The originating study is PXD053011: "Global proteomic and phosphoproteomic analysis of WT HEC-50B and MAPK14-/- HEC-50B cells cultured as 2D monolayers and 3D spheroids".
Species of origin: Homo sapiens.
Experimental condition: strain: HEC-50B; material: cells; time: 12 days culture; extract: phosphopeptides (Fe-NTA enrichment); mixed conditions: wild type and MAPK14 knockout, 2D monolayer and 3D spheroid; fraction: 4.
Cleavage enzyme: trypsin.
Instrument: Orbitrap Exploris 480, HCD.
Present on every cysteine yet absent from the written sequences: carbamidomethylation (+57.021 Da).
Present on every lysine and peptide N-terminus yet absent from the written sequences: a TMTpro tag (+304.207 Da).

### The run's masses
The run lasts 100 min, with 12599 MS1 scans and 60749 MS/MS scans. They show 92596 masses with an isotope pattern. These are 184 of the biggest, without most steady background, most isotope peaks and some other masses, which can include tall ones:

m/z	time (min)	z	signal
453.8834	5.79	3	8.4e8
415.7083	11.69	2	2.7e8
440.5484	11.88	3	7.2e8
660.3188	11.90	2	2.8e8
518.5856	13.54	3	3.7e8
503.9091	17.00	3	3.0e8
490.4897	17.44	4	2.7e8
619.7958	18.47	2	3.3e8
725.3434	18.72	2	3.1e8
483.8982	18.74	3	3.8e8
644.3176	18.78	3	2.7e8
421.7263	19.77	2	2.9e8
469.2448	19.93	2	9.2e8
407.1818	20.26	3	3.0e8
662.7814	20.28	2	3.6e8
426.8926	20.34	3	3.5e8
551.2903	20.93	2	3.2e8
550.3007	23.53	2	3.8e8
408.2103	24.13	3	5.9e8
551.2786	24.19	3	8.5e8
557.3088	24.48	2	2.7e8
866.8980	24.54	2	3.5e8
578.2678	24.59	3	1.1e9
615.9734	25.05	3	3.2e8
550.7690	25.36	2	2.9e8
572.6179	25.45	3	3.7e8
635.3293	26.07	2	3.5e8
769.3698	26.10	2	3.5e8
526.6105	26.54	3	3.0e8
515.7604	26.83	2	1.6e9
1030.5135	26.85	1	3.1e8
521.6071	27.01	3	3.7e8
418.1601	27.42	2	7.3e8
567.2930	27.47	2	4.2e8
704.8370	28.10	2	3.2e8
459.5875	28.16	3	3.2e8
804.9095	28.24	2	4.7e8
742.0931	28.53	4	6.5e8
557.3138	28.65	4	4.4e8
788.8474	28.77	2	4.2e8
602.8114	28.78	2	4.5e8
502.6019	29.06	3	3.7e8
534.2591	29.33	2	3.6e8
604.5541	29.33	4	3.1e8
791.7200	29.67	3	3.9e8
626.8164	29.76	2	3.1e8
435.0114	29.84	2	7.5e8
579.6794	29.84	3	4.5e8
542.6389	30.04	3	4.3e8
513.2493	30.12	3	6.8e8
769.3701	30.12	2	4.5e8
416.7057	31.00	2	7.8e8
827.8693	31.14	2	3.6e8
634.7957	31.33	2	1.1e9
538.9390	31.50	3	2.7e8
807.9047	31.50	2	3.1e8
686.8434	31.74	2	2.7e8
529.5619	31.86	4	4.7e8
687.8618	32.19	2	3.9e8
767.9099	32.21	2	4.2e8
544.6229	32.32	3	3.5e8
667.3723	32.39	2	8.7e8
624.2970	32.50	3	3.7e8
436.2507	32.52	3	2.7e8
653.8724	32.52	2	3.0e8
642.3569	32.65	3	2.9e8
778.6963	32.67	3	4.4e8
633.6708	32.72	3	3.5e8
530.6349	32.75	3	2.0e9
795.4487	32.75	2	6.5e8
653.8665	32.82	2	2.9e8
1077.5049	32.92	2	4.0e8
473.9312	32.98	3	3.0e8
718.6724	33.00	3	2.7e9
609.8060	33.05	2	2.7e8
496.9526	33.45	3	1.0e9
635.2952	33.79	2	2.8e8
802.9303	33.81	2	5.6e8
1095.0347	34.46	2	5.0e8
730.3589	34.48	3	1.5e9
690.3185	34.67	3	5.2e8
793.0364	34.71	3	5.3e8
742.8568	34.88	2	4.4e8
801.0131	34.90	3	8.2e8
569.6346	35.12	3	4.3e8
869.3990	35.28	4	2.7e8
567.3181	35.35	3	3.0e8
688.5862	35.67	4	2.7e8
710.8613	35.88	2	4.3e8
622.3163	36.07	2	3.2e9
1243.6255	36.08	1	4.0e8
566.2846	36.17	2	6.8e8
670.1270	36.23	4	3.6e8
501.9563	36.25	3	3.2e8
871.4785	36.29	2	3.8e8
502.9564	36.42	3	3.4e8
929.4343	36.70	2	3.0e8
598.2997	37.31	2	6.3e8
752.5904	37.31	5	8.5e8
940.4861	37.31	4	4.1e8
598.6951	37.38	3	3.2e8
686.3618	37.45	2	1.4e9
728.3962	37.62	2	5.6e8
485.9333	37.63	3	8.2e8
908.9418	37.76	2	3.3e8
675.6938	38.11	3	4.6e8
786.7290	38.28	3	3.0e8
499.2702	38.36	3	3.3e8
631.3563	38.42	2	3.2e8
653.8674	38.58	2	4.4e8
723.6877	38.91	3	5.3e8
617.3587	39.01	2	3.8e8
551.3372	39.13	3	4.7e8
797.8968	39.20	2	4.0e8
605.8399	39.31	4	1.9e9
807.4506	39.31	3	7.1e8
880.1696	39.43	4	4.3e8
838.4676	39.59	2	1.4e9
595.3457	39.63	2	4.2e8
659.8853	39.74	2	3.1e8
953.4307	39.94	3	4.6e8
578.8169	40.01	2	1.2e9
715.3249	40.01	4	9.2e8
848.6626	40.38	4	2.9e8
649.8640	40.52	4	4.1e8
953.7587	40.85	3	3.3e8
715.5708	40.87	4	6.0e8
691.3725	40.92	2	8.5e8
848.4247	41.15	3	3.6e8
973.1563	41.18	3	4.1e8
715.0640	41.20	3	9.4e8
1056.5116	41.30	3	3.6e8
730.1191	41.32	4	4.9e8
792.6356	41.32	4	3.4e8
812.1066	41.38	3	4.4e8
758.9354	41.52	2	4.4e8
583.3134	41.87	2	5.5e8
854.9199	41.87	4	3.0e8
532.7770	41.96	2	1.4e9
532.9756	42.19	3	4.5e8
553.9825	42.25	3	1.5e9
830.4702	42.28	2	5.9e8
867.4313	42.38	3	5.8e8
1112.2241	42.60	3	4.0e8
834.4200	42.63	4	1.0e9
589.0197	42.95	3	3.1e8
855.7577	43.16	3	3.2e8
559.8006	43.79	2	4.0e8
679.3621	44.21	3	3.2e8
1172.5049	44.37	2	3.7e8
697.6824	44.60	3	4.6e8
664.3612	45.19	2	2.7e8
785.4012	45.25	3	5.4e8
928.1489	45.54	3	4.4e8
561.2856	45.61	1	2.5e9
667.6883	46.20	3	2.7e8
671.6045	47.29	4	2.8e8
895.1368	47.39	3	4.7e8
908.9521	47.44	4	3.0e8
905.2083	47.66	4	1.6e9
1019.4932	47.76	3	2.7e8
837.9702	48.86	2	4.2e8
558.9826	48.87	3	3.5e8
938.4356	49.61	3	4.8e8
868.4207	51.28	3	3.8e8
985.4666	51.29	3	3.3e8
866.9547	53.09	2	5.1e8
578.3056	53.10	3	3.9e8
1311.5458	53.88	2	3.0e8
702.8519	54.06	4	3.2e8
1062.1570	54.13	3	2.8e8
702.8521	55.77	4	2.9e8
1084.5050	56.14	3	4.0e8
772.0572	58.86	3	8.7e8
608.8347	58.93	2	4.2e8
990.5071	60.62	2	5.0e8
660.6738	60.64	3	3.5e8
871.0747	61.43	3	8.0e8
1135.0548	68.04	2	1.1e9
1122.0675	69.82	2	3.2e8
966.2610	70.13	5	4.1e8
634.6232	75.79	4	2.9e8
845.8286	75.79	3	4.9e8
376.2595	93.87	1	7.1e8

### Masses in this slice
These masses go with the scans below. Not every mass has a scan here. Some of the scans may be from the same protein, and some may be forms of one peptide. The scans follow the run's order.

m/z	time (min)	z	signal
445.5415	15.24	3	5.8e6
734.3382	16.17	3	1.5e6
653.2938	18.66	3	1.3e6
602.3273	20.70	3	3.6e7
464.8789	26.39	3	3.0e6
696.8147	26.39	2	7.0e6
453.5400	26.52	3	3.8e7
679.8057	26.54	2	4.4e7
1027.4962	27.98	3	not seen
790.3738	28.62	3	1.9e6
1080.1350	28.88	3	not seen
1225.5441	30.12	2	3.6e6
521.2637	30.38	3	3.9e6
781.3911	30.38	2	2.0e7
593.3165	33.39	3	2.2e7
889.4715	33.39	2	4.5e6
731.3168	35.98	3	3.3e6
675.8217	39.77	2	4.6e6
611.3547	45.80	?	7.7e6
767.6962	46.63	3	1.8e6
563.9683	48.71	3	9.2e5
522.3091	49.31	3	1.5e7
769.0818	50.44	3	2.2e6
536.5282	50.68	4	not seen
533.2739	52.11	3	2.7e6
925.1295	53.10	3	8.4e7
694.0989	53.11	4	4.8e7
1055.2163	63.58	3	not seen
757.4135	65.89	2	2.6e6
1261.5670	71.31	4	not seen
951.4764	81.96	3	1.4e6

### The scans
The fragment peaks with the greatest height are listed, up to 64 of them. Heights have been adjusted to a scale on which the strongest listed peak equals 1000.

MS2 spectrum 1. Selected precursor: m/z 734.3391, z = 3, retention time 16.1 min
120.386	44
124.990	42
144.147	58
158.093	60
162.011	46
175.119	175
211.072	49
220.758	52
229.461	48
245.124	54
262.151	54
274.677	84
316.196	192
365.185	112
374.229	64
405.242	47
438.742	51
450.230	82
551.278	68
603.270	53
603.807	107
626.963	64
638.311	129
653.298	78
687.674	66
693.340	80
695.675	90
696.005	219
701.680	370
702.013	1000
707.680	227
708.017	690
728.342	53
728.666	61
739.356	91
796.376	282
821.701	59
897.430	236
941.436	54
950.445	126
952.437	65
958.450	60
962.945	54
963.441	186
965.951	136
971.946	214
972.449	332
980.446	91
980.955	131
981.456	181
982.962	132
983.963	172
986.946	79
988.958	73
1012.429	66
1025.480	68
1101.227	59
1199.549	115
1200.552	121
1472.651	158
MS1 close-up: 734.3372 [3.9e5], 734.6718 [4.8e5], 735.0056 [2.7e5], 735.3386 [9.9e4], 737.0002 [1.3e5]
Putative peptide: SRT(+79.97)GSESSQTGTSTTSSR (confidence 75%); else S(+79.97)RTGSESSQTGTSTTSSR (confidence 15%)
Source protein: Eukaryotic translation initiation factor 4B (EIF4B, P23588)
Fragment assignments for the first candidate:
| m/z | ion |
|---|---|
| 158.093 | y1-NH3 |
| 175.119 | y1 |
| 245.124 | y2-NH3 |
| 262.151 | y2 |
| 274.677 | b2(2+) |
| 316.196 | b3-H3PO4(2+) |
| 365.185 | b3(2+) |
| 450.230 | y4 |
| 551.278 | y5 |
| 603.807 | b9-H3PO4(2+) |
| 638.311 | y6 |
| 701.680 | prec-H3PO4(3+) |
| 728.342 | prec-H2O(3+) |
| 728.666 | prec-NH3(3+) |
| 739.356 | y7 |
| 796.376 | y8 |
| 897.430 | y9 |
| 1025.480 | y10 |
| 1199.549 | y12 |
| 1200.552 | y12 isotope |
| 1472.651 | y15 |

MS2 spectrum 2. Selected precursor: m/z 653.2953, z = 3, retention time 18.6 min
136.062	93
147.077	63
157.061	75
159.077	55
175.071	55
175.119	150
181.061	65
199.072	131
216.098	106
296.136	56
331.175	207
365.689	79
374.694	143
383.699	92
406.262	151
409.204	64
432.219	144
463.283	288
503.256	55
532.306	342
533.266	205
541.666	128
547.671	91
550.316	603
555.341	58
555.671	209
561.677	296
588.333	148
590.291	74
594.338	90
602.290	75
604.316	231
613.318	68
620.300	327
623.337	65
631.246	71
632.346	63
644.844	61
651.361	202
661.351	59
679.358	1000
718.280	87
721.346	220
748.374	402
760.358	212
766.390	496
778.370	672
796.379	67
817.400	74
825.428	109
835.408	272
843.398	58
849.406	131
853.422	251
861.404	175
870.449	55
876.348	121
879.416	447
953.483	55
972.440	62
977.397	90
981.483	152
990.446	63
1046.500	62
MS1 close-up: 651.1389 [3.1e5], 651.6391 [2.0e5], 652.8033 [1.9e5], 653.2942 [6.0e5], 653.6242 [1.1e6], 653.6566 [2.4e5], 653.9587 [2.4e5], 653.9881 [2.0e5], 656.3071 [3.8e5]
Putative peptide: TGSESSQTGTSTTSS(+79.97)R (confidence 65%); else TGSESSQTGTSTTS(+79.97)SR (confidence 35%)
Source protein: Eukaryotic translation initiation factor 4B (EIF4B, P23588)
Fragment assignments for the first candidate:
| m/z | ion |
|---|---|
| 147.077 | int(SS-CO) |
| 157.061 | int(SS-H2O) |
| 159.077 | int(TG) |
| 175.071 | int(SS) |
| 175.119 | y1 |
| 216.098 | int(SQ) |
| 331.175 | y3-H3PO4 |
| 406.262 | b1 |
| 432.219 | y4-H3PO4 |
| 463.283 | b2 |
| 532.306 | b3-H2O |
| 533.266 | y5-H3PO4 |
| 550.316 | b3 |
| 620.300 | y6-H3PO4 |
| 631.246 | y5 |
| 651.361 | a4 |
| 661.351 | b4-H2O |
| 679.358 | b4 |
| 718.280 | y6 |
| 721.346 | y7-H3PO4 |
| 748.374 | b5-H2O |
| 766.390 | b5 |
| 778.370 | y8-H3PO4 |
| 825.428 | a6 |
| 835.408 | b6-H2O |
| 853.422 | b6 |
| 876.348 | y8 |
| 879.416 | y9-H3PO4 |
| 953.483 | a7 |
| 977.397 | y9 |
| 981.483 | b7 |

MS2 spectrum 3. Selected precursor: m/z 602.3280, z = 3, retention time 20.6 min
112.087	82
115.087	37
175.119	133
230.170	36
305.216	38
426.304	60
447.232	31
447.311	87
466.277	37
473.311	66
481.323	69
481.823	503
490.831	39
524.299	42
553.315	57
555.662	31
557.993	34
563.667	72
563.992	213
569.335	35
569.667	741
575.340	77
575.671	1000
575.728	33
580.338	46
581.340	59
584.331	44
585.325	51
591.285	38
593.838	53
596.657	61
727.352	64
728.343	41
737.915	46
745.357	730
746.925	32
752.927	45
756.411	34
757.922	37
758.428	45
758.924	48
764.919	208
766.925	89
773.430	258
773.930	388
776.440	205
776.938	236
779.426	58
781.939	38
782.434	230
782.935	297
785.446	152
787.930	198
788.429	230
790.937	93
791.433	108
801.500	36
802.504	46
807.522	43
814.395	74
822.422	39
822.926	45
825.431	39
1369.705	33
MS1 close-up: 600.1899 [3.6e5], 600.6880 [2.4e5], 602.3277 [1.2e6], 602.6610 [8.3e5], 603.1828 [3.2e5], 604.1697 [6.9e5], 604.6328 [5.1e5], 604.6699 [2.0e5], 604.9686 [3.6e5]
Putative peptide: KRS(+79.97)PGGSGGASR (confidence 90%)
Source protein: Endoplasmic reticulum metallopeptidase 1 (ERMP1, Q7Z2K6)
Fragment assignments:
| m/z | ion |
|---|---|
| 112.087 | imm(R-NH3) |
| 175.119 | y1 |
| 305.216 | tag ion |
| 447.232 | y5 |
| 447.311 | b2(2+) |
| 481.823 | b3-H3PO4(2+) |
| 569.667 | prec-H3PO4(3+) |
| 591.285 | y7 |
| 596.657 | prec-NH3(3+) |
| 727.352 | y9-H2O |
| 745.357 | y9 |

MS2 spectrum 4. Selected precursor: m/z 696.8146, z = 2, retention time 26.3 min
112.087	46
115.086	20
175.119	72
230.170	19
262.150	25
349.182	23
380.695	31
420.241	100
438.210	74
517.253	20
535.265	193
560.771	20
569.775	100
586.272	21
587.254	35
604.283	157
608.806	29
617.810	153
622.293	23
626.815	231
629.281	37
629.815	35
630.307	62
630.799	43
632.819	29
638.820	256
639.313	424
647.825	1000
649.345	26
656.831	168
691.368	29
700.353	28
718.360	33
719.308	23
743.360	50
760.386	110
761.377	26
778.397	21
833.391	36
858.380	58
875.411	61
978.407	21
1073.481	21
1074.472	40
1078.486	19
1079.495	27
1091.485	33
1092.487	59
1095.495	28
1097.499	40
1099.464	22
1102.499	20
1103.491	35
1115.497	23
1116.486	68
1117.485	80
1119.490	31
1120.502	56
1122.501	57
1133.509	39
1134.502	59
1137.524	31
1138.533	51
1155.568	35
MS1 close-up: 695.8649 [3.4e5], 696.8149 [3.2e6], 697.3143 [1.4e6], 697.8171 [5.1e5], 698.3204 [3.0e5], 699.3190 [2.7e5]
Putative peptide: DDRSWS(+79.97)SR (confidence 85%); else DDRSWSS(+79.97)R (confidence 10%)
Source protein: Eukaryotic translation initiation factor 4B (EIF4B, P23588)
Fragment assignments for the first candidate:
| m/z | ion |
|---|---|
| 112.087 | imm(R-NH3) |
| 175.119 | y1 |
| 262.150 | y2 |
| 380.695 | b4-H2O(2+) |
| 420.241 | b1 |
| 438.210 | y7-H3PO4(2+) |
| 517.253 | b2-H2O |
| 535.265 | b2 |
| 560.771 | b7-H3PO4(2+) |
| 604.283 | y5-H3PO4 |
| 647.825 | prec-H3PO4(2+) |
| 691.368 | b3 |
| 760.386 | b4-H2O |
| 761.377 | b4-NH3 |
| 778.397 | b4 |
| 875.411 | y7-H3PO4 |

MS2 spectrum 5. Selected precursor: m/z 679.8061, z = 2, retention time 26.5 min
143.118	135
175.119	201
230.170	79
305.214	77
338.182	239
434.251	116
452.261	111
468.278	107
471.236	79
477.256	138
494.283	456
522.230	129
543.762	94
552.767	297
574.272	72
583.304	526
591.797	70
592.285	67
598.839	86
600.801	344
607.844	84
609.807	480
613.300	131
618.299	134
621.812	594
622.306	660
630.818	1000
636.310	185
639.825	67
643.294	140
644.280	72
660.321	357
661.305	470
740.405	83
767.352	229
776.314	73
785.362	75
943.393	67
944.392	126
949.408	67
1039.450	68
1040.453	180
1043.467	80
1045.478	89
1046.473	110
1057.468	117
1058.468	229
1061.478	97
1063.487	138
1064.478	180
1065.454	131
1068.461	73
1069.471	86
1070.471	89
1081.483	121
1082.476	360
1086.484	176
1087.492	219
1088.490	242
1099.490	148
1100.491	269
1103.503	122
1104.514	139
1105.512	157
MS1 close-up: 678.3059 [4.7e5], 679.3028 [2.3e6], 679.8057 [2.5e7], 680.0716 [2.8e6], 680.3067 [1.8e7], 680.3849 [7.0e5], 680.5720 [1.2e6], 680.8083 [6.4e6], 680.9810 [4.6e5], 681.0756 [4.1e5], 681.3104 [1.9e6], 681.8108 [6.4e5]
Putative peptide: YDS(+79.97)DRYR (confidence 98%)
Source protein: Eukaryotic translation initiation factor 4B (EIF4B, P23588)
Fragment assignments:
| m/z | ion |
|---|---|
| 175.119 | y1 |
| 305.214 | tag ion |
| 338.182 | y2 |
| 468.278 | b1 |
| 477.256 | y3-NH3 |
| 494.283 | y3 |
| 543.762 | b6-H3PO4(2+) |
| 583.304 | b2 |
| 592.285 | y4-NH3 |
| 630.818 | prec-H3PO4(2+) |
| 767.352 | b4-H3PO4 |
| 776.314 | y5 |

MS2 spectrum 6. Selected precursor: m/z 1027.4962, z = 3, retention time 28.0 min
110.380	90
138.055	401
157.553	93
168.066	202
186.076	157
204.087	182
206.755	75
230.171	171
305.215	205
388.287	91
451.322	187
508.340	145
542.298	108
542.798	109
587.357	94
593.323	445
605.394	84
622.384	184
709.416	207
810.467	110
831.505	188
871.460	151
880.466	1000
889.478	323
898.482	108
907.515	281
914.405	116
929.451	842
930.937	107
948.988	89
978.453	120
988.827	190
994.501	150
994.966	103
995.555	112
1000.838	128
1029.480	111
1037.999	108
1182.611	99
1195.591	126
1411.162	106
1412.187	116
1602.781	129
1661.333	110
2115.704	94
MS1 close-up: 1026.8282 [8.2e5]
Putative peptide: SSNPPARS(+79.97)QSSDTEQQSPTSGGGK at M+2 (confidence 40%); else SSNPPARSQSSDTEQQS(+79.97)PTSGGGK at M+2 (confidence 35%); else none of these (confidence 25%)
Source protein: Eukaryotic translation initiation factor 4B (EIF4B, P23588), if the peptide is right
Fragment assignments for the first candidate:
| m/z | ion |
|---|---|
| 305.215 | tag ion |
| 451.322 | y1 |
| 508.340 | y2 |
| 542.298 | b8-H3PO4(2+) |
| 542.798 | b8-H3PO4(2+) isotope |
| 593.323 | b3 |
| 622.384 | y4 |
| 709.416 | y5 |
| 810.467 | y6 |
| 907.515 | y7 |

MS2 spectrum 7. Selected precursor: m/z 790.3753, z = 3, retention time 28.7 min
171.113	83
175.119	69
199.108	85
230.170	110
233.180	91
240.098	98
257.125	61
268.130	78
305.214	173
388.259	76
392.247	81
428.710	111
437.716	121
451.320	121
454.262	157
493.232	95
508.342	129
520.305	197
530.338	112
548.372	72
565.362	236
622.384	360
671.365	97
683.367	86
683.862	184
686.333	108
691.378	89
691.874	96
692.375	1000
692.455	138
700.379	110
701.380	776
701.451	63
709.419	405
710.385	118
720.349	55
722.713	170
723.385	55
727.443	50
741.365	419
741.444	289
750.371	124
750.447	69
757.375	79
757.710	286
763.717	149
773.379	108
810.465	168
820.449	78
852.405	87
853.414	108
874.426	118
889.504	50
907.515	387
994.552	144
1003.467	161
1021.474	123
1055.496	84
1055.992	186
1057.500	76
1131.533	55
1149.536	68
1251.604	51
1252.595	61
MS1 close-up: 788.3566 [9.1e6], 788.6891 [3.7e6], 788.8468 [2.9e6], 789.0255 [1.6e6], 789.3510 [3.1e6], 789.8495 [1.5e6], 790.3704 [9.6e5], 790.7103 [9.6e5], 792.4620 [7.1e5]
Putative peptide: SQSS(+79.97)DTEQQSPTSGGGK (confidence 45%); else SQS(+79.97)SDTEQQSPTSGGGK (confidence 35%); else SQSSDT(+79.97)EQQSPTSGGGK (confidence 20%)
Source protein: Eukaryotic translation initiation factor 4B (EIF4B, P23588)
Fragment assignments for the first candidate:
| m/z | ion |
|---|---|
| 305.214 | tag ion |
| 392.247 | b1 |
| 451.320 | y1 |
| 454.262 | y7(2+) |
| 508.342 | y2 |
| 520.305 | b2 |
| 565.362 | y3 |
| 622.384 | y4 |
| 709.419 | y5 |
| 757.710 | prec-H3PO4(3+) |
| 810.465 | y6 |
| 889.504 | y7-H2O |
| 907.515 | y7 |
| 994.552 | y8 |
| 1021.474 | b7-H3PO4 |
| 1149.536 | b8-H3PO4 |

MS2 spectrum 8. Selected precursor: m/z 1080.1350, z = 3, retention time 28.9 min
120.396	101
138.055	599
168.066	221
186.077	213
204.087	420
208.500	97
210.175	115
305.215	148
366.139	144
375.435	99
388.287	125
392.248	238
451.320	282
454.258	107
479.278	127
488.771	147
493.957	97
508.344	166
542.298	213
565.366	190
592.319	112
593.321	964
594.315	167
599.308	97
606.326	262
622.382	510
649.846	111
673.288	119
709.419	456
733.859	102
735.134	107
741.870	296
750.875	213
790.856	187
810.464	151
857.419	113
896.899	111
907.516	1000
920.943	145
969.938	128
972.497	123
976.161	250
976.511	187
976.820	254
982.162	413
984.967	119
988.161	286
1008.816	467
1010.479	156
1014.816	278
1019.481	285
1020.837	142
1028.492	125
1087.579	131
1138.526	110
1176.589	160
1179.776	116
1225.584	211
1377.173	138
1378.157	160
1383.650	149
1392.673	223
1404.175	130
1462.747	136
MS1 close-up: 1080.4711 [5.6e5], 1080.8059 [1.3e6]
Putative peptide: SSNPPARS(+79.97)QSS(+79.97)DTEQQS(+79.97)PTSGGGK (confidence 80%); else SSNPPARS(+79.97)QS(+79.97)SDTEQQS(+79.97)PTSGGGK (confidence 10%); else SSNPPARS(+79.97)QSSDT(+79.97)EQQS(+79.97)PTSGGGK (confidence 5%)
Source protein: Eukaryotic translation initiation factor 4B (EIF4B, P23588)
Fragment assignments for the first candidate:
| m/z | ion |
|---|---|
| 305.215 | tag ion |
| 392.248 | b1 |
| 451.320 | y1 |
| 454.258 | y7(2+) |
| 479.278 | b2 |
| 488.771 | y8-H3PO4(2+) |
| 508.344 | y2 |
| 542.298 | b8-H3PO4(2+) |
| 565.366 | y3 |
| 593.321 | b3 |
| 606.326 | b9-H3PO4(2+) |
| 622.382 | y4 |
| 649.846 | b10-H3PO4(2+) |
| 709.419 | y5 |
| 790.856 | b12-H3PO4(2+) |
| 810.464 | y6 |
| 907.516 | y7 |
| 969.938 | b15-H3PO4(2+) |
| 1462.747 | y12-H3PO4 |

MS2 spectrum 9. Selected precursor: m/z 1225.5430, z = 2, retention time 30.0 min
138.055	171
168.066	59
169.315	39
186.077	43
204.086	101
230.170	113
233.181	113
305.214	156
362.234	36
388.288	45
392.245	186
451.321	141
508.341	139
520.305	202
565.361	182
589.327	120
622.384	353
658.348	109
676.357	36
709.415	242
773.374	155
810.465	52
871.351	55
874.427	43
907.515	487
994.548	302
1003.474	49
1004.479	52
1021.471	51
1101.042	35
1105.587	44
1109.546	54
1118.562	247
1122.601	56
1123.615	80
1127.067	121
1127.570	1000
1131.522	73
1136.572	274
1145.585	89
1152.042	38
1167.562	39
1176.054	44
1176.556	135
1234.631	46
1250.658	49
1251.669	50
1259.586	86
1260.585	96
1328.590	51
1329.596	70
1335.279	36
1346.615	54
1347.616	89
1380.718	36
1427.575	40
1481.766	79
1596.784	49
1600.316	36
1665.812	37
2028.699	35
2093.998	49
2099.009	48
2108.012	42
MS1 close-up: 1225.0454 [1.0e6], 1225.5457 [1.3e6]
Putative peptide: SQS(+79.97)SDT(+79.97)EQQSPTSGGGK at M+1 (confidence 65%); else SQS(+79.97)S(+79.97)DTEQQSPTSGGGK at M+1 (confidence 25%); else SQSS(+79.97)DT(+79.97)EQQSPTSGGGK at M+1 (confidence 10%)
Source protein: Eukaryotic translation initiation factor 4B (EIF4B, P23588)
Fragment assignments for the first candidate:
| m/z | ion |
|---|---|
| 305.214 | tag ion |
| 392.245 | b1 |
| 451.321 | y1 |
| 508.341 | y2 |
| 520.305 | b2 |
| 565.361 | y3 |
| 589.327 | b3-H3PO4 |
| 622.384 | y4 |
| 676.357 | b4-H3PO4 |
| 709.415 | y5 |
| 810.465 | y6 |
| 871.351 | b5-H2O |
| 907.515 | y7 |
| 994.548 | y8 |
| 1105.587 | y9-NH3 |
| 1122.601 | y9 |
| 1176.054 | prec-H3PO4(2+) |
| 1176.556 | prec-H3PO4(2+) isotope |
| 1250.658 | y10 |
| 1251.669 | y10 isotope |

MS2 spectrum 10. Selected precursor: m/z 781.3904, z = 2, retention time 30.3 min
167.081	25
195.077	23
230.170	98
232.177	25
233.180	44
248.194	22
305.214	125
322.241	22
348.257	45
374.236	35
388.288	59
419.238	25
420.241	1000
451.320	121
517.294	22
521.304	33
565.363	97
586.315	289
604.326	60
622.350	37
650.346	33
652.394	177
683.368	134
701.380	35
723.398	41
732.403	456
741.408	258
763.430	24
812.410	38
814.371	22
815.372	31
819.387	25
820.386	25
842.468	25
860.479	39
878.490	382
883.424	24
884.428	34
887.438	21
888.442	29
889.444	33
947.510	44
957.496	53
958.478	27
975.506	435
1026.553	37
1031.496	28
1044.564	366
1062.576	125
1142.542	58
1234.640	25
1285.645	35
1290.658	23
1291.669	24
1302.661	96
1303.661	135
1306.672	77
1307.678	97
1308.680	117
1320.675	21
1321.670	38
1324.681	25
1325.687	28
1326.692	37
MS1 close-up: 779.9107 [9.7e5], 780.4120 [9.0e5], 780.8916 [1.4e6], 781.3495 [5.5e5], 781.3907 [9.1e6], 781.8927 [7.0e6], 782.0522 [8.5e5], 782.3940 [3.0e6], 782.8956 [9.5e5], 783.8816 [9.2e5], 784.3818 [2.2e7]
Putative peptide: DPS(+79.97)PESNK (confidence 99%)
Source protein: Polyhomeotic-like protein 3 (PHC3, Q8NDX5)
Fragment assignments:
| m/z | ion |
|---|---|
| 305.214 | tag ion |
| 420.241 | b1 |
| 451.320 | y1 |
| 517.294 | b2 |
| 565.363 | y2 |
| 586.315 | b3-H3PO4 |
| 652.394 | y3 |
| 683.368 | b4-H3PO4 |
| 732.403 | prec-H3PO4(2+) |
| 763.430 | y4-H2O |
| 812.410 | b5-H3PO4 |
| 860.479 | y5-H2O |
| 878.490 | y5 |
| 947.510 | y6-H3PO4 |
| 1044.564 | y7-H3PO4 |
| 1142.542 | y7 |

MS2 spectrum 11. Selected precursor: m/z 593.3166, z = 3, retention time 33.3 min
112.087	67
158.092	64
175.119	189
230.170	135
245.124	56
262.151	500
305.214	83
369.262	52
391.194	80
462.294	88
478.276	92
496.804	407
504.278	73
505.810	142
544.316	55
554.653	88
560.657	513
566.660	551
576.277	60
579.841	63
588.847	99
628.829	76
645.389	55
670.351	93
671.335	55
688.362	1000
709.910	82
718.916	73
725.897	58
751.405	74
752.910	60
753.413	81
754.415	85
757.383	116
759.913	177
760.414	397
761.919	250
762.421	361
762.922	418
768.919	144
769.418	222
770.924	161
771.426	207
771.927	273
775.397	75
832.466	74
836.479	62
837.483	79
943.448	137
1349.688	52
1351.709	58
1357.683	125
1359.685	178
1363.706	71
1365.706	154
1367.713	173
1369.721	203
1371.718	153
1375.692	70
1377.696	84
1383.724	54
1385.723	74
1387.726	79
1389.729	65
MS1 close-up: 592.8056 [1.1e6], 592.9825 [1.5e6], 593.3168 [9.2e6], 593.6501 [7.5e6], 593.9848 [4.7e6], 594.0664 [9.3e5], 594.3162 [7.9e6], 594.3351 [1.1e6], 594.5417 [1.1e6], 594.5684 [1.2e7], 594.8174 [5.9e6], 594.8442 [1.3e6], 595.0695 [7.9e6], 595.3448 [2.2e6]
Putative peptide: KGES(+79.97)PSLESR (confidence 99%)
Source protein: Polyhomeotic-like protein 3 (PHC3, Q8NDX5)
Fragment assignments:
| m/z | ion |
|---|---|
| 112.087 | imm(R-NH3) |
| 158.092 | y1-NH3 |
| 175.119 | y1 |
| 245.124 | y2-NH3 |
| 262.151 | y2 |
| 305.214 | tag ion |
| 369.262 | b1(2+) |
| 391.194 | y3 |
| 462.294 | b3(2+) |
| 496.804 | b4-H3PO4(2+) |
| 504.278 | y4 |
| 560.657 | prec-H3PO4(3+) |
| 588.847 | b6-H3PO4(2+) |
| 628.829 | b6-H2O(2+) |
| 645.389 | b7-H3PO4(2+) |
| 670.351 | y6-H2O |
| 671.335 | y6-NH3 |
| 688.362 | y6 |
| 709.910 | b8-H3PO4(2+) |
| 757.383 | y7-H3PO4 |
| 943.448 | y9-H3PO4 |

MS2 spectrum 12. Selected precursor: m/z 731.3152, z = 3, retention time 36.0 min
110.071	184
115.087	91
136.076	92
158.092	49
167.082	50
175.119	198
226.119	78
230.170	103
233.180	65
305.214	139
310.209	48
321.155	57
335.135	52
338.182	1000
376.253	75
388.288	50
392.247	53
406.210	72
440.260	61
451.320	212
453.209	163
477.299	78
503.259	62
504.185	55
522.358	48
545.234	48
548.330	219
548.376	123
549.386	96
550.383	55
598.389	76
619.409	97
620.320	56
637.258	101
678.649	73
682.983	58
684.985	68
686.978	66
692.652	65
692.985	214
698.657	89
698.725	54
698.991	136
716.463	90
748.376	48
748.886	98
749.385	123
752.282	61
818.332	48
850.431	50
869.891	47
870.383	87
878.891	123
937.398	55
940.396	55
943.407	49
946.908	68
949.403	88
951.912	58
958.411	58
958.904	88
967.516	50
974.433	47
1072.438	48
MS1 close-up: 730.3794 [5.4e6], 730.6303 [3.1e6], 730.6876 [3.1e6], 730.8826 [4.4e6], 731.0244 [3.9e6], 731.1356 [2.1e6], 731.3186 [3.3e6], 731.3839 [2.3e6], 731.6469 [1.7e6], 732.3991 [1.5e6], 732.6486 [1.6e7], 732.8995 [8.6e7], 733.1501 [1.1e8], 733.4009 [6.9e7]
Putative peptide: SWS(+79.97)SRDDYSRDDYR (confidence 45%); else SWSS(+79.97)RDDYSRDDYR (confidence 40%); else none of these (confidence 15%)
Source protein: Eukaryotic translation initiation factor 4B (EIF4B, P23588)
Fragment assignments for the first candidate:
| m/z | ion |
|---|---|
| 136.076 | imm(Y) |
| 158.092 | y1-NH3 |
| 175.119 | y1 |
| 305.214 | tag ion |
| 321.155 | y2-NH3 |
| 338.182 | y2 |
| 392.247 | b1 |
| 453.209 | y3 |
| 503.259 | b6-H3PO4(2+) |
| 545.234 | y8(2+) |
| 698.657 | prec-H3PO4(3+) |
| 698.991 | prec-H3PO4(3+) isotope |
| 878.891 | b12-H3PO4(2+) |
| 974.433 | y7 |
| 1072.438 | y8-NH3 |

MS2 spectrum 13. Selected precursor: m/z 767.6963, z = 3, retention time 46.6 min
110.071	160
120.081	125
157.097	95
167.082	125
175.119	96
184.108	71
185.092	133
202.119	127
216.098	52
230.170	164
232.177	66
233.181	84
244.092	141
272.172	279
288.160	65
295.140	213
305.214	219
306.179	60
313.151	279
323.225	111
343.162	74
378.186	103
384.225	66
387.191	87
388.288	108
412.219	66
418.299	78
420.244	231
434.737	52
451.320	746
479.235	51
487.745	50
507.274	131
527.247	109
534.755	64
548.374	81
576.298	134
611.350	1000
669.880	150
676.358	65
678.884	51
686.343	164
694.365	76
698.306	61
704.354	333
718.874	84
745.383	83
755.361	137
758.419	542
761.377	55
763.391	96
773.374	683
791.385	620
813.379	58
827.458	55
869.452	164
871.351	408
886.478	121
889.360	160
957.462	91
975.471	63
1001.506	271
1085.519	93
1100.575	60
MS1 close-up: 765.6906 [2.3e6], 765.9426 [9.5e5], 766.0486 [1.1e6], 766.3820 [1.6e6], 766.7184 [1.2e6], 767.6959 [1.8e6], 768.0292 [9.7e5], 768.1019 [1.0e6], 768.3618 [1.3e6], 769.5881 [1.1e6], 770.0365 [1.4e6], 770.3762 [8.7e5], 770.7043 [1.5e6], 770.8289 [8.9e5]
Putative peptide: DSS(+79.97)QSPSQVDQFCK (confidence 85%); else DSSQS(+79.97)PSQVDQFCK (confidence 10%)
Source protein: Ras-related protein Rab-32 (RAB32, Q13637)
Fragment assignments for the first candidate:
| m/z | ion |
|---|---|
| 120.081 | imm(F) |
| 157.097 | int(SP-CO) |
| 167.082 | int(SP-H2O) |
| 185.092 | int(SP) |
| 216.098 | int(QS) |
| 244.092 | int(DQ) |
| 295.140 | int(QSP-H2O) |
| 305.214 | tag ion |
| 306.179 | y2(2+) |
| 313.151 | int(QSP) |
| 343.162 | int(QVD) |
| 412.219 | int(PSQV) |
| 420.244 | b1 |
| 451.320 | y1 |
| 507.274 | b2 |
| 527.247 | int(PSQVD) |
| 576.298 | b3-H3PO4 |
| 611.350 | y2 |
| 704.354 | b4-H3PO4 |
| 758.419 | y3 |
| 791.385 | b5-H3PO4 |
| 869.452 | y4-NH3 |
| 871.351 | b5-H2O |
| 886.478 | y4 |
| 889.360 | b5 |
| 975.471 | b7-H3PO4 |
| 1001.506 | y5 |
| 1100.575 | y6 |

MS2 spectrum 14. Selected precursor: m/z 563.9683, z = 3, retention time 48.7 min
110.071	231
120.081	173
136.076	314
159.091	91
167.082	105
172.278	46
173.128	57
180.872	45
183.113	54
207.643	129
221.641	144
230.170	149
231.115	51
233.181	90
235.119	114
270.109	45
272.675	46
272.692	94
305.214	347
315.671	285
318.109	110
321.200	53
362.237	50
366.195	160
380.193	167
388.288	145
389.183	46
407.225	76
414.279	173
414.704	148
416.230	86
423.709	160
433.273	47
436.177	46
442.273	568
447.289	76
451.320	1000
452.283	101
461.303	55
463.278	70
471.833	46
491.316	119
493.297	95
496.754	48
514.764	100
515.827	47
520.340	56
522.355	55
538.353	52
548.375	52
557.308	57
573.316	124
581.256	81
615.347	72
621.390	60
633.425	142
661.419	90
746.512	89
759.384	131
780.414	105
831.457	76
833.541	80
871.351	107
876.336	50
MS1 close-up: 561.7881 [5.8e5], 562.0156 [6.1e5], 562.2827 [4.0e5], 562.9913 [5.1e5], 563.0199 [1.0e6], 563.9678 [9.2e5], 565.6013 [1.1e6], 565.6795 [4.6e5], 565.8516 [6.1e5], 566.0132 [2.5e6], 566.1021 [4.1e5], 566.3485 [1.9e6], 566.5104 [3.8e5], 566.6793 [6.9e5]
Putative peptide: HMGESLS(+79.97)LK (confidence 95%)
Source protein: Brefeldin A-inhibited guanine nucleotide-exchange protein 3 (ARFGEF3, Q5TH69)
Fragment assignments:
| m/z | ion |
|---|---|
| 110.071 | imm(H) |
| 221.641 | b1(2+) |
| 305.214 | tag ion |
| 315.671 | b3(2+) |
| 380.193 | b4(2+) |
| 414.279 | a1 |
| 414.704 | b5-H2O(2+) |
| 423.709 | b5(2+) |
| 442.273 | b1 |
| 451.320 | y1 |
| 514.764 | b7-H3PO4(2+) |
| 573.316 | b2 |
| 633.425 | y3-H3PO4 |
| 746.512 | y4-H3PO4 |
| 759.384 | b4 |
| 833.541 | y5-H3PO4 |

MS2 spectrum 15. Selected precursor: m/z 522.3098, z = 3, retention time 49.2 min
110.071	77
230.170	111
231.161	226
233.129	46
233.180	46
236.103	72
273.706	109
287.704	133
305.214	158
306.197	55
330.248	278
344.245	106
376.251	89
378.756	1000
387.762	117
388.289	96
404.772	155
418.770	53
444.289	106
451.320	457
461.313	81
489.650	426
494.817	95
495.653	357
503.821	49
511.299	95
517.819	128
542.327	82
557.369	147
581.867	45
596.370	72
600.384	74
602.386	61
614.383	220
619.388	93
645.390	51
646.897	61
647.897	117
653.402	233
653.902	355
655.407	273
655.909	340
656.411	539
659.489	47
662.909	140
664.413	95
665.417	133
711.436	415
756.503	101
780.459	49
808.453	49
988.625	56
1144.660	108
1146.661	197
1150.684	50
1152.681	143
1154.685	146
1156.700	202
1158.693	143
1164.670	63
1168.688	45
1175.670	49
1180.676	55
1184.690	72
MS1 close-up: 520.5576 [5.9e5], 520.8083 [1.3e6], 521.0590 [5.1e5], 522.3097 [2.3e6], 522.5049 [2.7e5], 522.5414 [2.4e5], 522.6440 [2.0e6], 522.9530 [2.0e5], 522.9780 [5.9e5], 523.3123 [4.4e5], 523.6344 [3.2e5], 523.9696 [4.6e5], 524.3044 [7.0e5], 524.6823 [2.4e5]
Putative peptide: RLIS(+79.97)PYK (confidence 55%); else none of these (confidence 45%)
Source protein: Histone acetyltransferase type B catalytic subunit (HAT1, O14929), if the peptide is right
Fragment assignments:
| m/z | ion |
|---|---|
| 231.161 | b1(2+) |
| 287.704 | b2(2+) |
| 305.214 | tag ion |
| 344.245 | b3(2+) |
| 378.756 | b4-H3PO4(2+) |
| 451.320 | y1 |
| 461.313 | b1 |
| 489.650 | prec-H3PO4(3+) |
| 503.821 | y6-H3PO4(2+) |
| 557.369 | b2-NH3 |
| 596.370 | y2-H2O |
| 614.383 | y2 |
| 659.489 | a3 |
| 711.436 | y3 |
| 756.503 | b4-H3PO4 |
| 780.459 | y4-H3PO4 |

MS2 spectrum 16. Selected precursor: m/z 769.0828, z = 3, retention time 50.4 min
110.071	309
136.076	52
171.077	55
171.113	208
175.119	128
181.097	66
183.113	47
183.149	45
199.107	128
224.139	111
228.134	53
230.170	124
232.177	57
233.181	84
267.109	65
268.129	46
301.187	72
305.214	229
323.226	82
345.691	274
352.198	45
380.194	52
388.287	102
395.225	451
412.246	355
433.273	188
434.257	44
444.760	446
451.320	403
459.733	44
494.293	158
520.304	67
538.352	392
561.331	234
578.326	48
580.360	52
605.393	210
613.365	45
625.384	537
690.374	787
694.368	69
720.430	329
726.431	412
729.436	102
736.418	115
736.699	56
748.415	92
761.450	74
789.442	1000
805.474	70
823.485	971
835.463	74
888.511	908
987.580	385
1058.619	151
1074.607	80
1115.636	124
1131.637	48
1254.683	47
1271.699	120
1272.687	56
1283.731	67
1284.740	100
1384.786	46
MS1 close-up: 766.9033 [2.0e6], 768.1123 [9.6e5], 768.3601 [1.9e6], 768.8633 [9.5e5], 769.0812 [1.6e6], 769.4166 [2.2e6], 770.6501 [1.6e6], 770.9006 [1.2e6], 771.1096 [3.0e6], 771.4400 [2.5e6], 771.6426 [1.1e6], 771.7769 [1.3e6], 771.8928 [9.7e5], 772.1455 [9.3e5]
Putative peptide: QQEVVVAGS(+79.97)SLPTSSK (confidence 50%); else QQEVVVAGSS(+79.97)LPTSSK (confidence 45%)
Source protein: Golgi resident protein GCP60 (ACBD3, Q9H3P7)
Fragment assignments for the first candidate:
| m/z | ion |
|---|---|
| 171.113 | int(VA) |
| 181.097 | int(PT-H2O) |
| 199.107 | int(PT) |
| 228.134 | int(VAG) |
| 305.214 | tag ion |
| 412.246 | y5(2+) |
| 433.273 | b1 |
| 451.320 | y1 |
| 538.352 | y2 |
| 561.331 | b2 |
| 625.384 | y3 |
| 690.374 | b3 |
| 726.431 | y4 |
| 736.418 | prec-H3PO4(3+) |
| 761.450 | a4 |
| 789.442 | b4 |
| 805.474 | y5-H2O |
| 823.485 | y5 |
| 888.511 | b5 |
| 987.580 | b6 |
| 1058.619 | b7 |
| 1115.636 | b8 |
| 1271.699 | b10-H3PO4 |
| 1384.786 | b11-H3PO4 |

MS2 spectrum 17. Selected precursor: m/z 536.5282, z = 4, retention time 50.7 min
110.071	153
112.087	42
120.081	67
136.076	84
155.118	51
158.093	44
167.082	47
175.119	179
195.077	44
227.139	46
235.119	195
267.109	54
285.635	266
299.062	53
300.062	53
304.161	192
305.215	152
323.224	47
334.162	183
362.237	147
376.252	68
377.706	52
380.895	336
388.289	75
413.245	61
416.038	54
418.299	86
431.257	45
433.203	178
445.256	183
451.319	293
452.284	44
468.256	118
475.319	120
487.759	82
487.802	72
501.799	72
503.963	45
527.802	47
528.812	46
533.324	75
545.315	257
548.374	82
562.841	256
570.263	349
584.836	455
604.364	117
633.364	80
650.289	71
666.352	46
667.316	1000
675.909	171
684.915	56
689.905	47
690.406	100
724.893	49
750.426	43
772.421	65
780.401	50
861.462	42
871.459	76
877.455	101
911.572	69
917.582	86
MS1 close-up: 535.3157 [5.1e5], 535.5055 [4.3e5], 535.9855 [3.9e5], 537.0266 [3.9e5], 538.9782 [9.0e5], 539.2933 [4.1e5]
Putative peptide: GLEERLS(+79.97)PPLPHEER (confidence 99%)
Source protein: Centrosomal protein of 164 kDa (CEP164, Q9UPV0)
Fragment assignments:
| m/z | ion |
|---|---|
| 110.071 | imm(H) |
| 112.087 | imm(R-NH3) |
| 158.093 | y1-NH3 |
| 175.119 | y1 |
| 235.119 | int(PH) |
| 267.109 | int(HE) |
| 285.635 | y4(2+) |
| 304.161 | y2 |
| 305.215 | tag ion |
| 334.162 | y5(2+) |
| 362.237 | b1 |
| 433.203 | y3 |
| 445.256 | b5(2+) |
| 475.319 | b2 |
| 487.759 | y8(2+) |
| 501.799 | b6(2+) |
| 570.263 | y4 |
| 584.836 | b8-H3PO4(2+) |
| 604.364 | b3 |
| 633.364 | b9-H3PO4(2+) |
| 650.289 | y5-NH3 |
| 667.316 | y5 |
| 689.905 | b10-H3PO4(2+) |
| 780.401 | y6 |
| 877.455 | y7 |

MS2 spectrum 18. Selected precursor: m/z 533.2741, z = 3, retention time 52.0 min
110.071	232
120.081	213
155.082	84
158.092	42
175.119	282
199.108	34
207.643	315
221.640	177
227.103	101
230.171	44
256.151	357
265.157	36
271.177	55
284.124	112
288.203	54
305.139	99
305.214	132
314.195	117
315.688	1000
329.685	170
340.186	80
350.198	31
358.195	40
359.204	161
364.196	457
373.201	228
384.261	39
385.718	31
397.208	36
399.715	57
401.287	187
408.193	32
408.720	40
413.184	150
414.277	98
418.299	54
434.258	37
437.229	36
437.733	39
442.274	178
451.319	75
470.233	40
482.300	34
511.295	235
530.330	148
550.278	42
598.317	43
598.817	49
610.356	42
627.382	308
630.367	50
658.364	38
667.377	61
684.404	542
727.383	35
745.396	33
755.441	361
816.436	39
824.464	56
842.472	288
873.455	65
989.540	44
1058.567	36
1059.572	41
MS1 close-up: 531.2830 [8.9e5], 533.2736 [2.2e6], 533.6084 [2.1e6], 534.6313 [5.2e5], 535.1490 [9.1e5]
Putative peptide: HS(+79.97)FSAGPELLR (confidence 99%)
Source protein: Brefeldin A-inhibited guanine nucleotide-exchange protein 3 (ARFGEF3, Q5TH69)
Fragment assignments:
| m/z | ion |
|---|---|
| 110.071 | imm(H) |
| 120.081 | imm(F) |
| 155.082 | int(GP) |
| 158.092 | y1-NH3 |
| 175.119 | y1 |
| 199.108 | int(PE-CO) |
| 221.640 | b1(2+) |
| 227.103 | int(PE) |
| 256.151 | b2-H3PO4(2+) |
| 271.177 | y2-NH3 |
| 284.124 | int(GPE) |
| 288.203 | y2 |
| 305.139 | b2(2+) |
| 305.214 | tag ion |
| 314.195 | y5(2+) |
| 329.685 | b3-H3PO4(2+) |
| 340.186 | int(PEL) |
| 373.201 | b4-H3PO4(2+) |
| 384.261 | y3-NH3 |
| 397.208 | int(GPEL) |
| 401.287 | y3 |
| 408.720 | b5-H3PO4(2+) |
| 413.184 | b4-H2O(2+) |
| 414.277 | a1 |
| 437.229 | b6-H3PO4(2+) |
| 437.733 | b6-H3PO4(2+) isotope |
| 442.274 | b1 |
| 511.295 | b2-H3PO4 |
| 530.330 | y4 |
| 550.278 | b8-H3PO4(2+) |
| 610.356 | y5-NH3 |
| 627.382 | y5 |
| 658.364 | b3-H3PO4 |
| 667.377 | y6-NH3 |
| 684.404 | y6 |
| 745.396 | b4-H3PO4 |
| 755.441 | y7 |
| 816.436 | b5-H3PO4 |
| 824.464 | y8-H2O |
| 842.472 | y8 |
| 873.455 | b6-H3PO4 |
| 989.540 | y9 |
| 1058.567 | y10-H3PO4 |
| 1059.572 | y10-H3PO4 isotope |

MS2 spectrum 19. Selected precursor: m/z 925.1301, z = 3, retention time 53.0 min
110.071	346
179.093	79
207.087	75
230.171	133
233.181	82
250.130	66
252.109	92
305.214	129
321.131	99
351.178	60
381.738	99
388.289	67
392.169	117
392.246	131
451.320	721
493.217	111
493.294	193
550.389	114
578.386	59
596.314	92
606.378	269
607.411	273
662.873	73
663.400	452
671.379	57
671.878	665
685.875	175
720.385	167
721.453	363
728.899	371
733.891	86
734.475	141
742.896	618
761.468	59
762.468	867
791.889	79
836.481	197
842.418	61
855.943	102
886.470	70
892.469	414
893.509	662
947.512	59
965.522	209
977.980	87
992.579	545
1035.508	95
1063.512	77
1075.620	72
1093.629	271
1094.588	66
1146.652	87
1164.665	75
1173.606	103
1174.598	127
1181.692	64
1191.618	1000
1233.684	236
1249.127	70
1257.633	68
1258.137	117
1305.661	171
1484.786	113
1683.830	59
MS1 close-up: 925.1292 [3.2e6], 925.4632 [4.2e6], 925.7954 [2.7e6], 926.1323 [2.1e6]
Putative peptide: STIGVMVTAS(+79.97)HNPEEDNGVK (confidence 99%)
Source protein: Phosphoacetylglucosamine mutase (PGM3, O95394)
Fragment assignments:
| m/z | ion |
|---|---|
| 110.071 | imm(H) |
| 252.109 | int(HN) |
| 305.214 | tag ion |
| 392.246 | b1 |
| 451.320 | y1 |
| 493.294 | b2 |
| 550.389 | y2 |
| 578.386 | a3 |
| 596.314 | y8(2+) |
| 606.378 | b3 |
| 607.411 | y3 |
| 663.400 | b4 |
| 685.875 | b11-H3PO4(2+) |
| 721.453 | y4 |
| 734.475 | a5 |
| 742.896 | b12-H3PO4(2+) |
| 762.468 | b5 |
| 791.889 | b12(2+) |
| 836.481 | y5 |
| 842.418 | y13-H3PO4(2+) |
| 855.943 | b14-H3PO4(2+) |
| 892.469 | prec-H3PO4(3+) |
| 893.509 | b6 |
| 947.512 | y6-H2O |
| 965.522 | y6 |
| 977.980 | b16-H3PO4(2+) |
| 992.579 | b7 |
| 1035.508 | y17-H3PO4(2+) |
| 1063.512 | b18-H3PO4(2+) |
| 1075.620 | b8-H2O |
| 1093.629 | b8 |
| 1146.652 | b9-H2O |
| 1164.665 | b9 |
| 1173.606 | y8-H2O |
| 1174.598 | y8-NH3 |
| 1191.618 | y8 |
| 1233.684 | b10-H3PO4 |
| 1305.661 | y9 |
| 1484.786 | b12-H3PO4 |
| 1683.830 | y13-H3PO4 |

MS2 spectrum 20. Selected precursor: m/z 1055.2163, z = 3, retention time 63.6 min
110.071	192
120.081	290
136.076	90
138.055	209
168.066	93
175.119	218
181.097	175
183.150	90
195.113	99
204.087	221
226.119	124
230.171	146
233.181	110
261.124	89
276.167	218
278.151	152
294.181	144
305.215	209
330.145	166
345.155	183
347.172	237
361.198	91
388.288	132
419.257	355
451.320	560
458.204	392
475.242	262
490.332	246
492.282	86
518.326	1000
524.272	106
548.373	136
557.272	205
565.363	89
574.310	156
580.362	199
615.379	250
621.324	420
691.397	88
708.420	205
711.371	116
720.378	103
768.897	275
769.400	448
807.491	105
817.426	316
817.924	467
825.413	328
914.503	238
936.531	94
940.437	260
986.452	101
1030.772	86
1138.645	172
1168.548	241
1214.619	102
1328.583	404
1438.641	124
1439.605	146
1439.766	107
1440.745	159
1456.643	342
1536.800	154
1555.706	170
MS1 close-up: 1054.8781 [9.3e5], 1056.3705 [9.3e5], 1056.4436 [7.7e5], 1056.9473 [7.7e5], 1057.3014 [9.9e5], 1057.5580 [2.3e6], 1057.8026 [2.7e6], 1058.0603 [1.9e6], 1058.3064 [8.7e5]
Putative peptide: NVPPPSIEPLT(+79.97)PPPQYDEVQEK at M+1 (confidence 85%); else NVPPPS(+79.97)IEPLTPPPQYDEVQEK at M+1 (confidence 15%)
Source protein: Transmembrane protein 51 (TMEM51, Q9NW97)
Fragment assignments for the first candidate:
| m/z | ion |
|---|---|
| 136.076 | imm(Y) |
| 294.181 | int(VPP) |
| 305.215 | tag ion |
| 419.257 | b1 |
| 451.320 | y1 |
| 490.332 | a2 |
| 492.282 | int(PPPSI) |
| 518.326 | b2 |
| 524.272 | int(PPSIE) |
| 580.362 | y2 |
| 615.379 | b3 |
| 621.324 | int(PPPSIE) |
| 691.397 | y3-NH3 |
| 708.420 | y3 |
| 711.371 | y9-H2O(2+) |
| 720.378 | y9(2+) |
| 768.897 | y10(2+) |
| 769.400 | y10(2+) isotope |
| 807.491 | y4 |
| 817.426 | y11(2+) |
| 817.924 | y11(2+) isotope |
| 936.531 | y5 |
| 1138.645 | b8 |
| 1214.619 | y7 |
| 1536.800 | y10 |

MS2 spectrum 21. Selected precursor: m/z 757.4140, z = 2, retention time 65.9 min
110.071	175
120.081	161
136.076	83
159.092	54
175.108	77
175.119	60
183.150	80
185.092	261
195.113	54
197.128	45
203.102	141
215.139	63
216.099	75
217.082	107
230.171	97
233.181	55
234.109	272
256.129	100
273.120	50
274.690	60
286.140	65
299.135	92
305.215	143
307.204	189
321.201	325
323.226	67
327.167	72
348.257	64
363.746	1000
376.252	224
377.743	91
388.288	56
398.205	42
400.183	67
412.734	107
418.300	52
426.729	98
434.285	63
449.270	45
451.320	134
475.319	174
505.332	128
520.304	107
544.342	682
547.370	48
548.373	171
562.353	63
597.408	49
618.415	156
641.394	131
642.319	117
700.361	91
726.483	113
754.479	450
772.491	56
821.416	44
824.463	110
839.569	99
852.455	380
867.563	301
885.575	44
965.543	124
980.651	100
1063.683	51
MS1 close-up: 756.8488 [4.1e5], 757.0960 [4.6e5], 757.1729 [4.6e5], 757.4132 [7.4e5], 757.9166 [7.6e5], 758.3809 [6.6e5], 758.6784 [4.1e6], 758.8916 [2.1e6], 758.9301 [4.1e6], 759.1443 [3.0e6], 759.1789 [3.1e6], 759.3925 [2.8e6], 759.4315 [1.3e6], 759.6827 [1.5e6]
Putative peptide: AVS(+79.97)PLLLTTTN (confidence 99%)
Source protein: Interferon-induced, double-stranded RNA-activated protein kinase (EIF2AK2, P19525)
Fragment assignments:
| m/z | ion |
|---|---|
| 216.099 | y2-H2O |
| 217.082 | y2-NH3 |
| 234.109 | y2 |
| 305.215 | tag ion |
| 348.257 | a1 |
| 376.252 | b1 |
| 475.319 | b2 |
| 544.342 | b3-H3PO4 |
| 641.394 | b4-H3PO4 |
| 642.319 | b3 |
| 754.479 | b5-H3PO4 |
| 824.463 | a5 |
| 852.455 | b5 |
| 867.563 | b6-H3PO4 |
| 965.543 | b6 |
| 980.651 | b7-H3PO4 |

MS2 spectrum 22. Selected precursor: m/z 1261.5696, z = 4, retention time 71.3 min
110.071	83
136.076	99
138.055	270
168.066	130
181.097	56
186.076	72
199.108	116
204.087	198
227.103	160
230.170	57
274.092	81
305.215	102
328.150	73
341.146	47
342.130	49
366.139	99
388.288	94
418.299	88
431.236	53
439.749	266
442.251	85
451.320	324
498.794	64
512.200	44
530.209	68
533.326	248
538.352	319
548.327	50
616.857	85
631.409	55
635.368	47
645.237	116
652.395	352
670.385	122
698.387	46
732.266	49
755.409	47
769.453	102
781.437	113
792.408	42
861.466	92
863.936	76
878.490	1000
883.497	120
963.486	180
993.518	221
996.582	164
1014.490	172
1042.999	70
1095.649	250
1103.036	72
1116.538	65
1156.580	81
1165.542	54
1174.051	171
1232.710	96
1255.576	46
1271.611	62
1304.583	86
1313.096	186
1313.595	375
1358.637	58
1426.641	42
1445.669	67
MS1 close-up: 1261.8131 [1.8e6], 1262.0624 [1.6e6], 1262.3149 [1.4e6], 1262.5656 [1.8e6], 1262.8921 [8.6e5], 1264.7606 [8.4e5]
Putative peptide: LDHVNIVHYNGCWDGFDYDPETSDDSLESSDYDPENSK (confidence 99%)
Source protein: Interferon-induced, double-stranded RNA-activated protein kinase (EIF2AK2, P19525)
Fragment assignments:
| m/z | ion |
|---|---|
| 110.071 | imm(H) |
| 136.076 | imm(Y) |
| 199.108 | int(PE-CO) |
| 227.103 | int(PE) |
| 305.215 | tag ion |
| 328.150 | int(PET) |
| 341.146 | int(PEN) |
| 342.130 | int(DPE) |
| 418.299 | b1 |
| 431.236 | y5-NH3(2+) |
| 439.749 | y5(2+) |
| 442.251 | b5(2+) |
| 451.320 | y1 |
| 498.794 | b6(2+) |
| 530.209 | int(PETSD) |
| 533.326 | b2 |
| 538.352 | y2 |
| 548.327 | b7(2+) |
| 616.857 | b8(2+) |
| 635.368 | y3-NH3 |
| 645.237 | int(PETSDD) |
| 652.395 | y3 |
| 670.385 | b3 |
| 698.387 | b9(2+) |
| 755.409 | b10(2+) |
| 769.453 | b4 |
| 781.437 | y4 |
| 861.466 | y5-NH3 |
| 863.936 | b12(2+) |
| 878.490 | y5 |
| 883.497 | b5 |
| 993.518 | y6 |
| 996.582 | b6 |
| 1014.490 | b14(2+) |
| 1042.999 | b15(2+) |
| 1095.649 | b7 |
| 1116.538 | b16(2+) |
| 1156.580 | y7 |
| 1165.542 | b17-NH3(2+) |
| 1174.051 | b17(2+) |
| 1232.710 | b8 |
| 1255.576 | b18(2+) |
| 1271.611 | y8 |
| 1304.583 | b19-NH3(2+) |
| 1313.096 | b19(2+) |
| 1313.595 | b19(2+) isotope |
| 1358.637 | y9 |
| 1445.669 | y10 |

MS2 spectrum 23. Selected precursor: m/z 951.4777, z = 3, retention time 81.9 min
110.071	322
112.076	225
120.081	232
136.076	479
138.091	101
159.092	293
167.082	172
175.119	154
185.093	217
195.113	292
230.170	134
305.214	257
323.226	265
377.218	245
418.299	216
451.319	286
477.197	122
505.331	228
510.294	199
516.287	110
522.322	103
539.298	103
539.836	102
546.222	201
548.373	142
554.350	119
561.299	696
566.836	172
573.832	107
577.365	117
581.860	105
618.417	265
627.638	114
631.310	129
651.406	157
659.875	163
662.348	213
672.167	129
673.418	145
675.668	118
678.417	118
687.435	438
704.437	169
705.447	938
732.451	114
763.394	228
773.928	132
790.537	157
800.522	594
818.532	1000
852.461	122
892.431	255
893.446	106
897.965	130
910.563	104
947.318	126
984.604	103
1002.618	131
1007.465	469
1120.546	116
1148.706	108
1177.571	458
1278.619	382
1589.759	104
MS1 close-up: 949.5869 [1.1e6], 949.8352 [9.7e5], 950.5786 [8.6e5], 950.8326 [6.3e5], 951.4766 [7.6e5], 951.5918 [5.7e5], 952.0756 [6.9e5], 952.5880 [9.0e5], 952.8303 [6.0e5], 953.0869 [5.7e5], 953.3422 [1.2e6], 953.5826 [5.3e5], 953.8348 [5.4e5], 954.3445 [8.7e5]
Putative peptide: LSISLPSYES(+79.97)LTGLDETTPTSTR (confidence 80%); else LSISLPSY(+79.97)ESLTGLDETTPTSTR (confidence 10%); else LSISLPS(+79.97)YESLTGLDETTPTSTR (confidence 5%)
Source protein: Transmembrane protein 51 (TMEM51, Q9NW97)
Fragment assignments for the first candidate:
| m/z | ion |
|---|---|
| 136.076 | imm(Y) |
| 167.082 | int(PS-H2O) |
| 175.119 | y1 |
| 185.093 | int(PS) |
| 305.214 | tag ion |
| 418.299 | b1 |
| 477.197 | int(PSYE) |
| 505.331 | b2 |
| 561.299 | y5 |
| 618.417 | b3 |
| 662.348 | y6 |
| 687.435 | b4-H2O |
| 705.447 | b4 |
| 763.394 | y7 |
| 790.537 | a5 |
| 800.522 | b5-H2O |
| 818.532 | b5 |
| 892.431 | y8 |
| 984.604 | b7-H2O |
| 1002.618 | b7 |
| 1007.465 | y9 |
| 1120.546 | y10 |
| 1177.571 | y11 |
| 1278.619 | y12 |
| 1589.759 | y15-H3PO4 |

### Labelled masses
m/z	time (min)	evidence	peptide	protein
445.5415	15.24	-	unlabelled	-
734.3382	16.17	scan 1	SRT(+79.97)GSESSQTGTSTTSSR (site uncertain)	EIF4B
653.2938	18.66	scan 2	TGSESSQTGTSTTSS(+79.97)R (site uncertain)	EIF4B
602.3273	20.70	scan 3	KRS(+79.97)PGGSGGASR	ERMP1
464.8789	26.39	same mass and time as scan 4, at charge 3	DDRSWS(+79.97)SR (site uncertain)	EIF4B
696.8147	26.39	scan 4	DDRSWS(+79.97)SR (site uncertain)	EIF4B
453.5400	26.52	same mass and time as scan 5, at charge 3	YDS(+79.97)DRYR	EIF4B
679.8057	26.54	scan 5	YDS(+79.97)DRYR	EIF4B
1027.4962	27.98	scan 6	SSNPPARS(+79.97)QSSDTEQQSPTSGGGK at M+2 (only a guess)	EIF4B, if the peptide is right
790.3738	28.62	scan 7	SQSS(+79.97)DTEQQSPTSGGGK (site uncertain)	EIF4B
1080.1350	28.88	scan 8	SSNPPARS(+79.97)QSS(+79.97)DTEQQS(+79.97)PTSGGGK (site uncertain)	EIF4B
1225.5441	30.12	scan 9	SQS(+79.97)SDT(+79.97)EQQSPTSGGGK at M+1 (site uncertain)	EIF4B
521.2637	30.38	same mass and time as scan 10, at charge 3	DPS(+79.97)PESNK	PHC3
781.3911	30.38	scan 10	DPS(+79.97)PESNK	PHC3
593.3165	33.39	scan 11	KGES(+79.97)PSLESR	PHC3
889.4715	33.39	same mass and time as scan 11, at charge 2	KGES(+79.97)PSLESR	PHC3
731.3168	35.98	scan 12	SWS(+79.97)SRDDYSRDDYR (site uncertain)	EIF4B
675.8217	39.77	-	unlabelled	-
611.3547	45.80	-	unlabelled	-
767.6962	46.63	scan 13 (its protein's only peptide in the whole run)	DSS(+79.97)QSPSQVDQFCK (site uncertain)	RAB32 (rests on one peptide)
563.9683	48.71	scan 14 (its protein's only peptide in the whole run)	HMGESLS(+79.97)LK	ARFGEF3 (rests on one peptide)
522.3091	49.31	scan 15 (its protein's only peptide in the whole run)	RLIS(+79.97)PYK (uncertain)	HAT1, if the peptide is right (rests on one peptide)
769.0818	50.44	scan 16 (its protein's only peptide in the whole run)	QQEVVVAGS(+79.97)SLPTSSK (site uncertain)	ACBD3 (rests on one peptide)
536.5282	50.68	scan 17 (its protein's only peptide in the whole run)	GLEERLS(+79.97)PPLPHEER	CEP164 (rests on one peptide)
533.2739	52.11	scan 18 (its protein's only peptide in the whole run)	HS(+79.97)FSAGPELLR	ARFGEF3 (rests on one peptide)
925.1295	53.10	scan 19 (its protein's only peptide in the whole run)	STIGVMVTAS(+79.97)HNPEEDNGVK	PGM3 (rests on one peptide)
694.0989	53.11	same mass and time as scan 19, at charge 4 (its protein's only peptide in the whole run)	STIGVMVTAS(+79.97)HNPEEDNGVK	PGM3 (rests on one peptide)
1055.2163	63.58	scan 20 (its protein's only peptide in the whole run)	NVPPPSIEPLT(+79.97)PPPQYDEVQEK at M+1 (site uncertain)	TMEM51 (rests on one peptide)
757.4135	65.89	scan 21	AVS(+79.97)PLLLTTTN	EIF2AK2
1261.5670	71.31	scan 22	LDHVNIVHYNGCWDGFDYDPETSDDSLESSDYDPENSK	EIF2AK2
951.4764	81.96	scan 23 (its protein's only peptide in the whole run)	LSISLPSYES(+79.97)LTGLDETTPTSTR (site uncertain)	TMEM51 (rests on one peptide)

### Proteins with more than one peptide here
- Scans 1, 2, 4, 5, 7, 8, 9 and 12: 7 peptides of Eukaryotic translation initiation factor 4B (EIF4B, P23588). These scans cover residues 228-234, 306-322, 418-435 and 488-511 of its 611 residues. Scan 6 may belong here too.
- Scans 10 and 11: 2 peptides of Polyhomeotic-like protein 3 (PHC3, Q8NDX5). These scans cover residues 261-278 of its 983 residues.
- Scans 14 and 18: 2 peptides of Brefeldin A-inhibited guanine nucleotide-exchange protein 3 (ARFGEF3, Q5TH69). These scans cover residues 1972-1980 and 2078-2088 of its 2177 residues.
- Scans 20 and 23: 2 peptides of Transmembrane protein 51 (TMEM51, Q9NW97). These scans cover residues 154-176 and 224-245 of its 253 residues.
- Scans 21 and 22: 2 peptides of Interferon-induced, double-stranded RNA-activated protein kinase (EIF2AK2, P19525). These scans cover residues 81-91 and 315-352 of its 551 residues.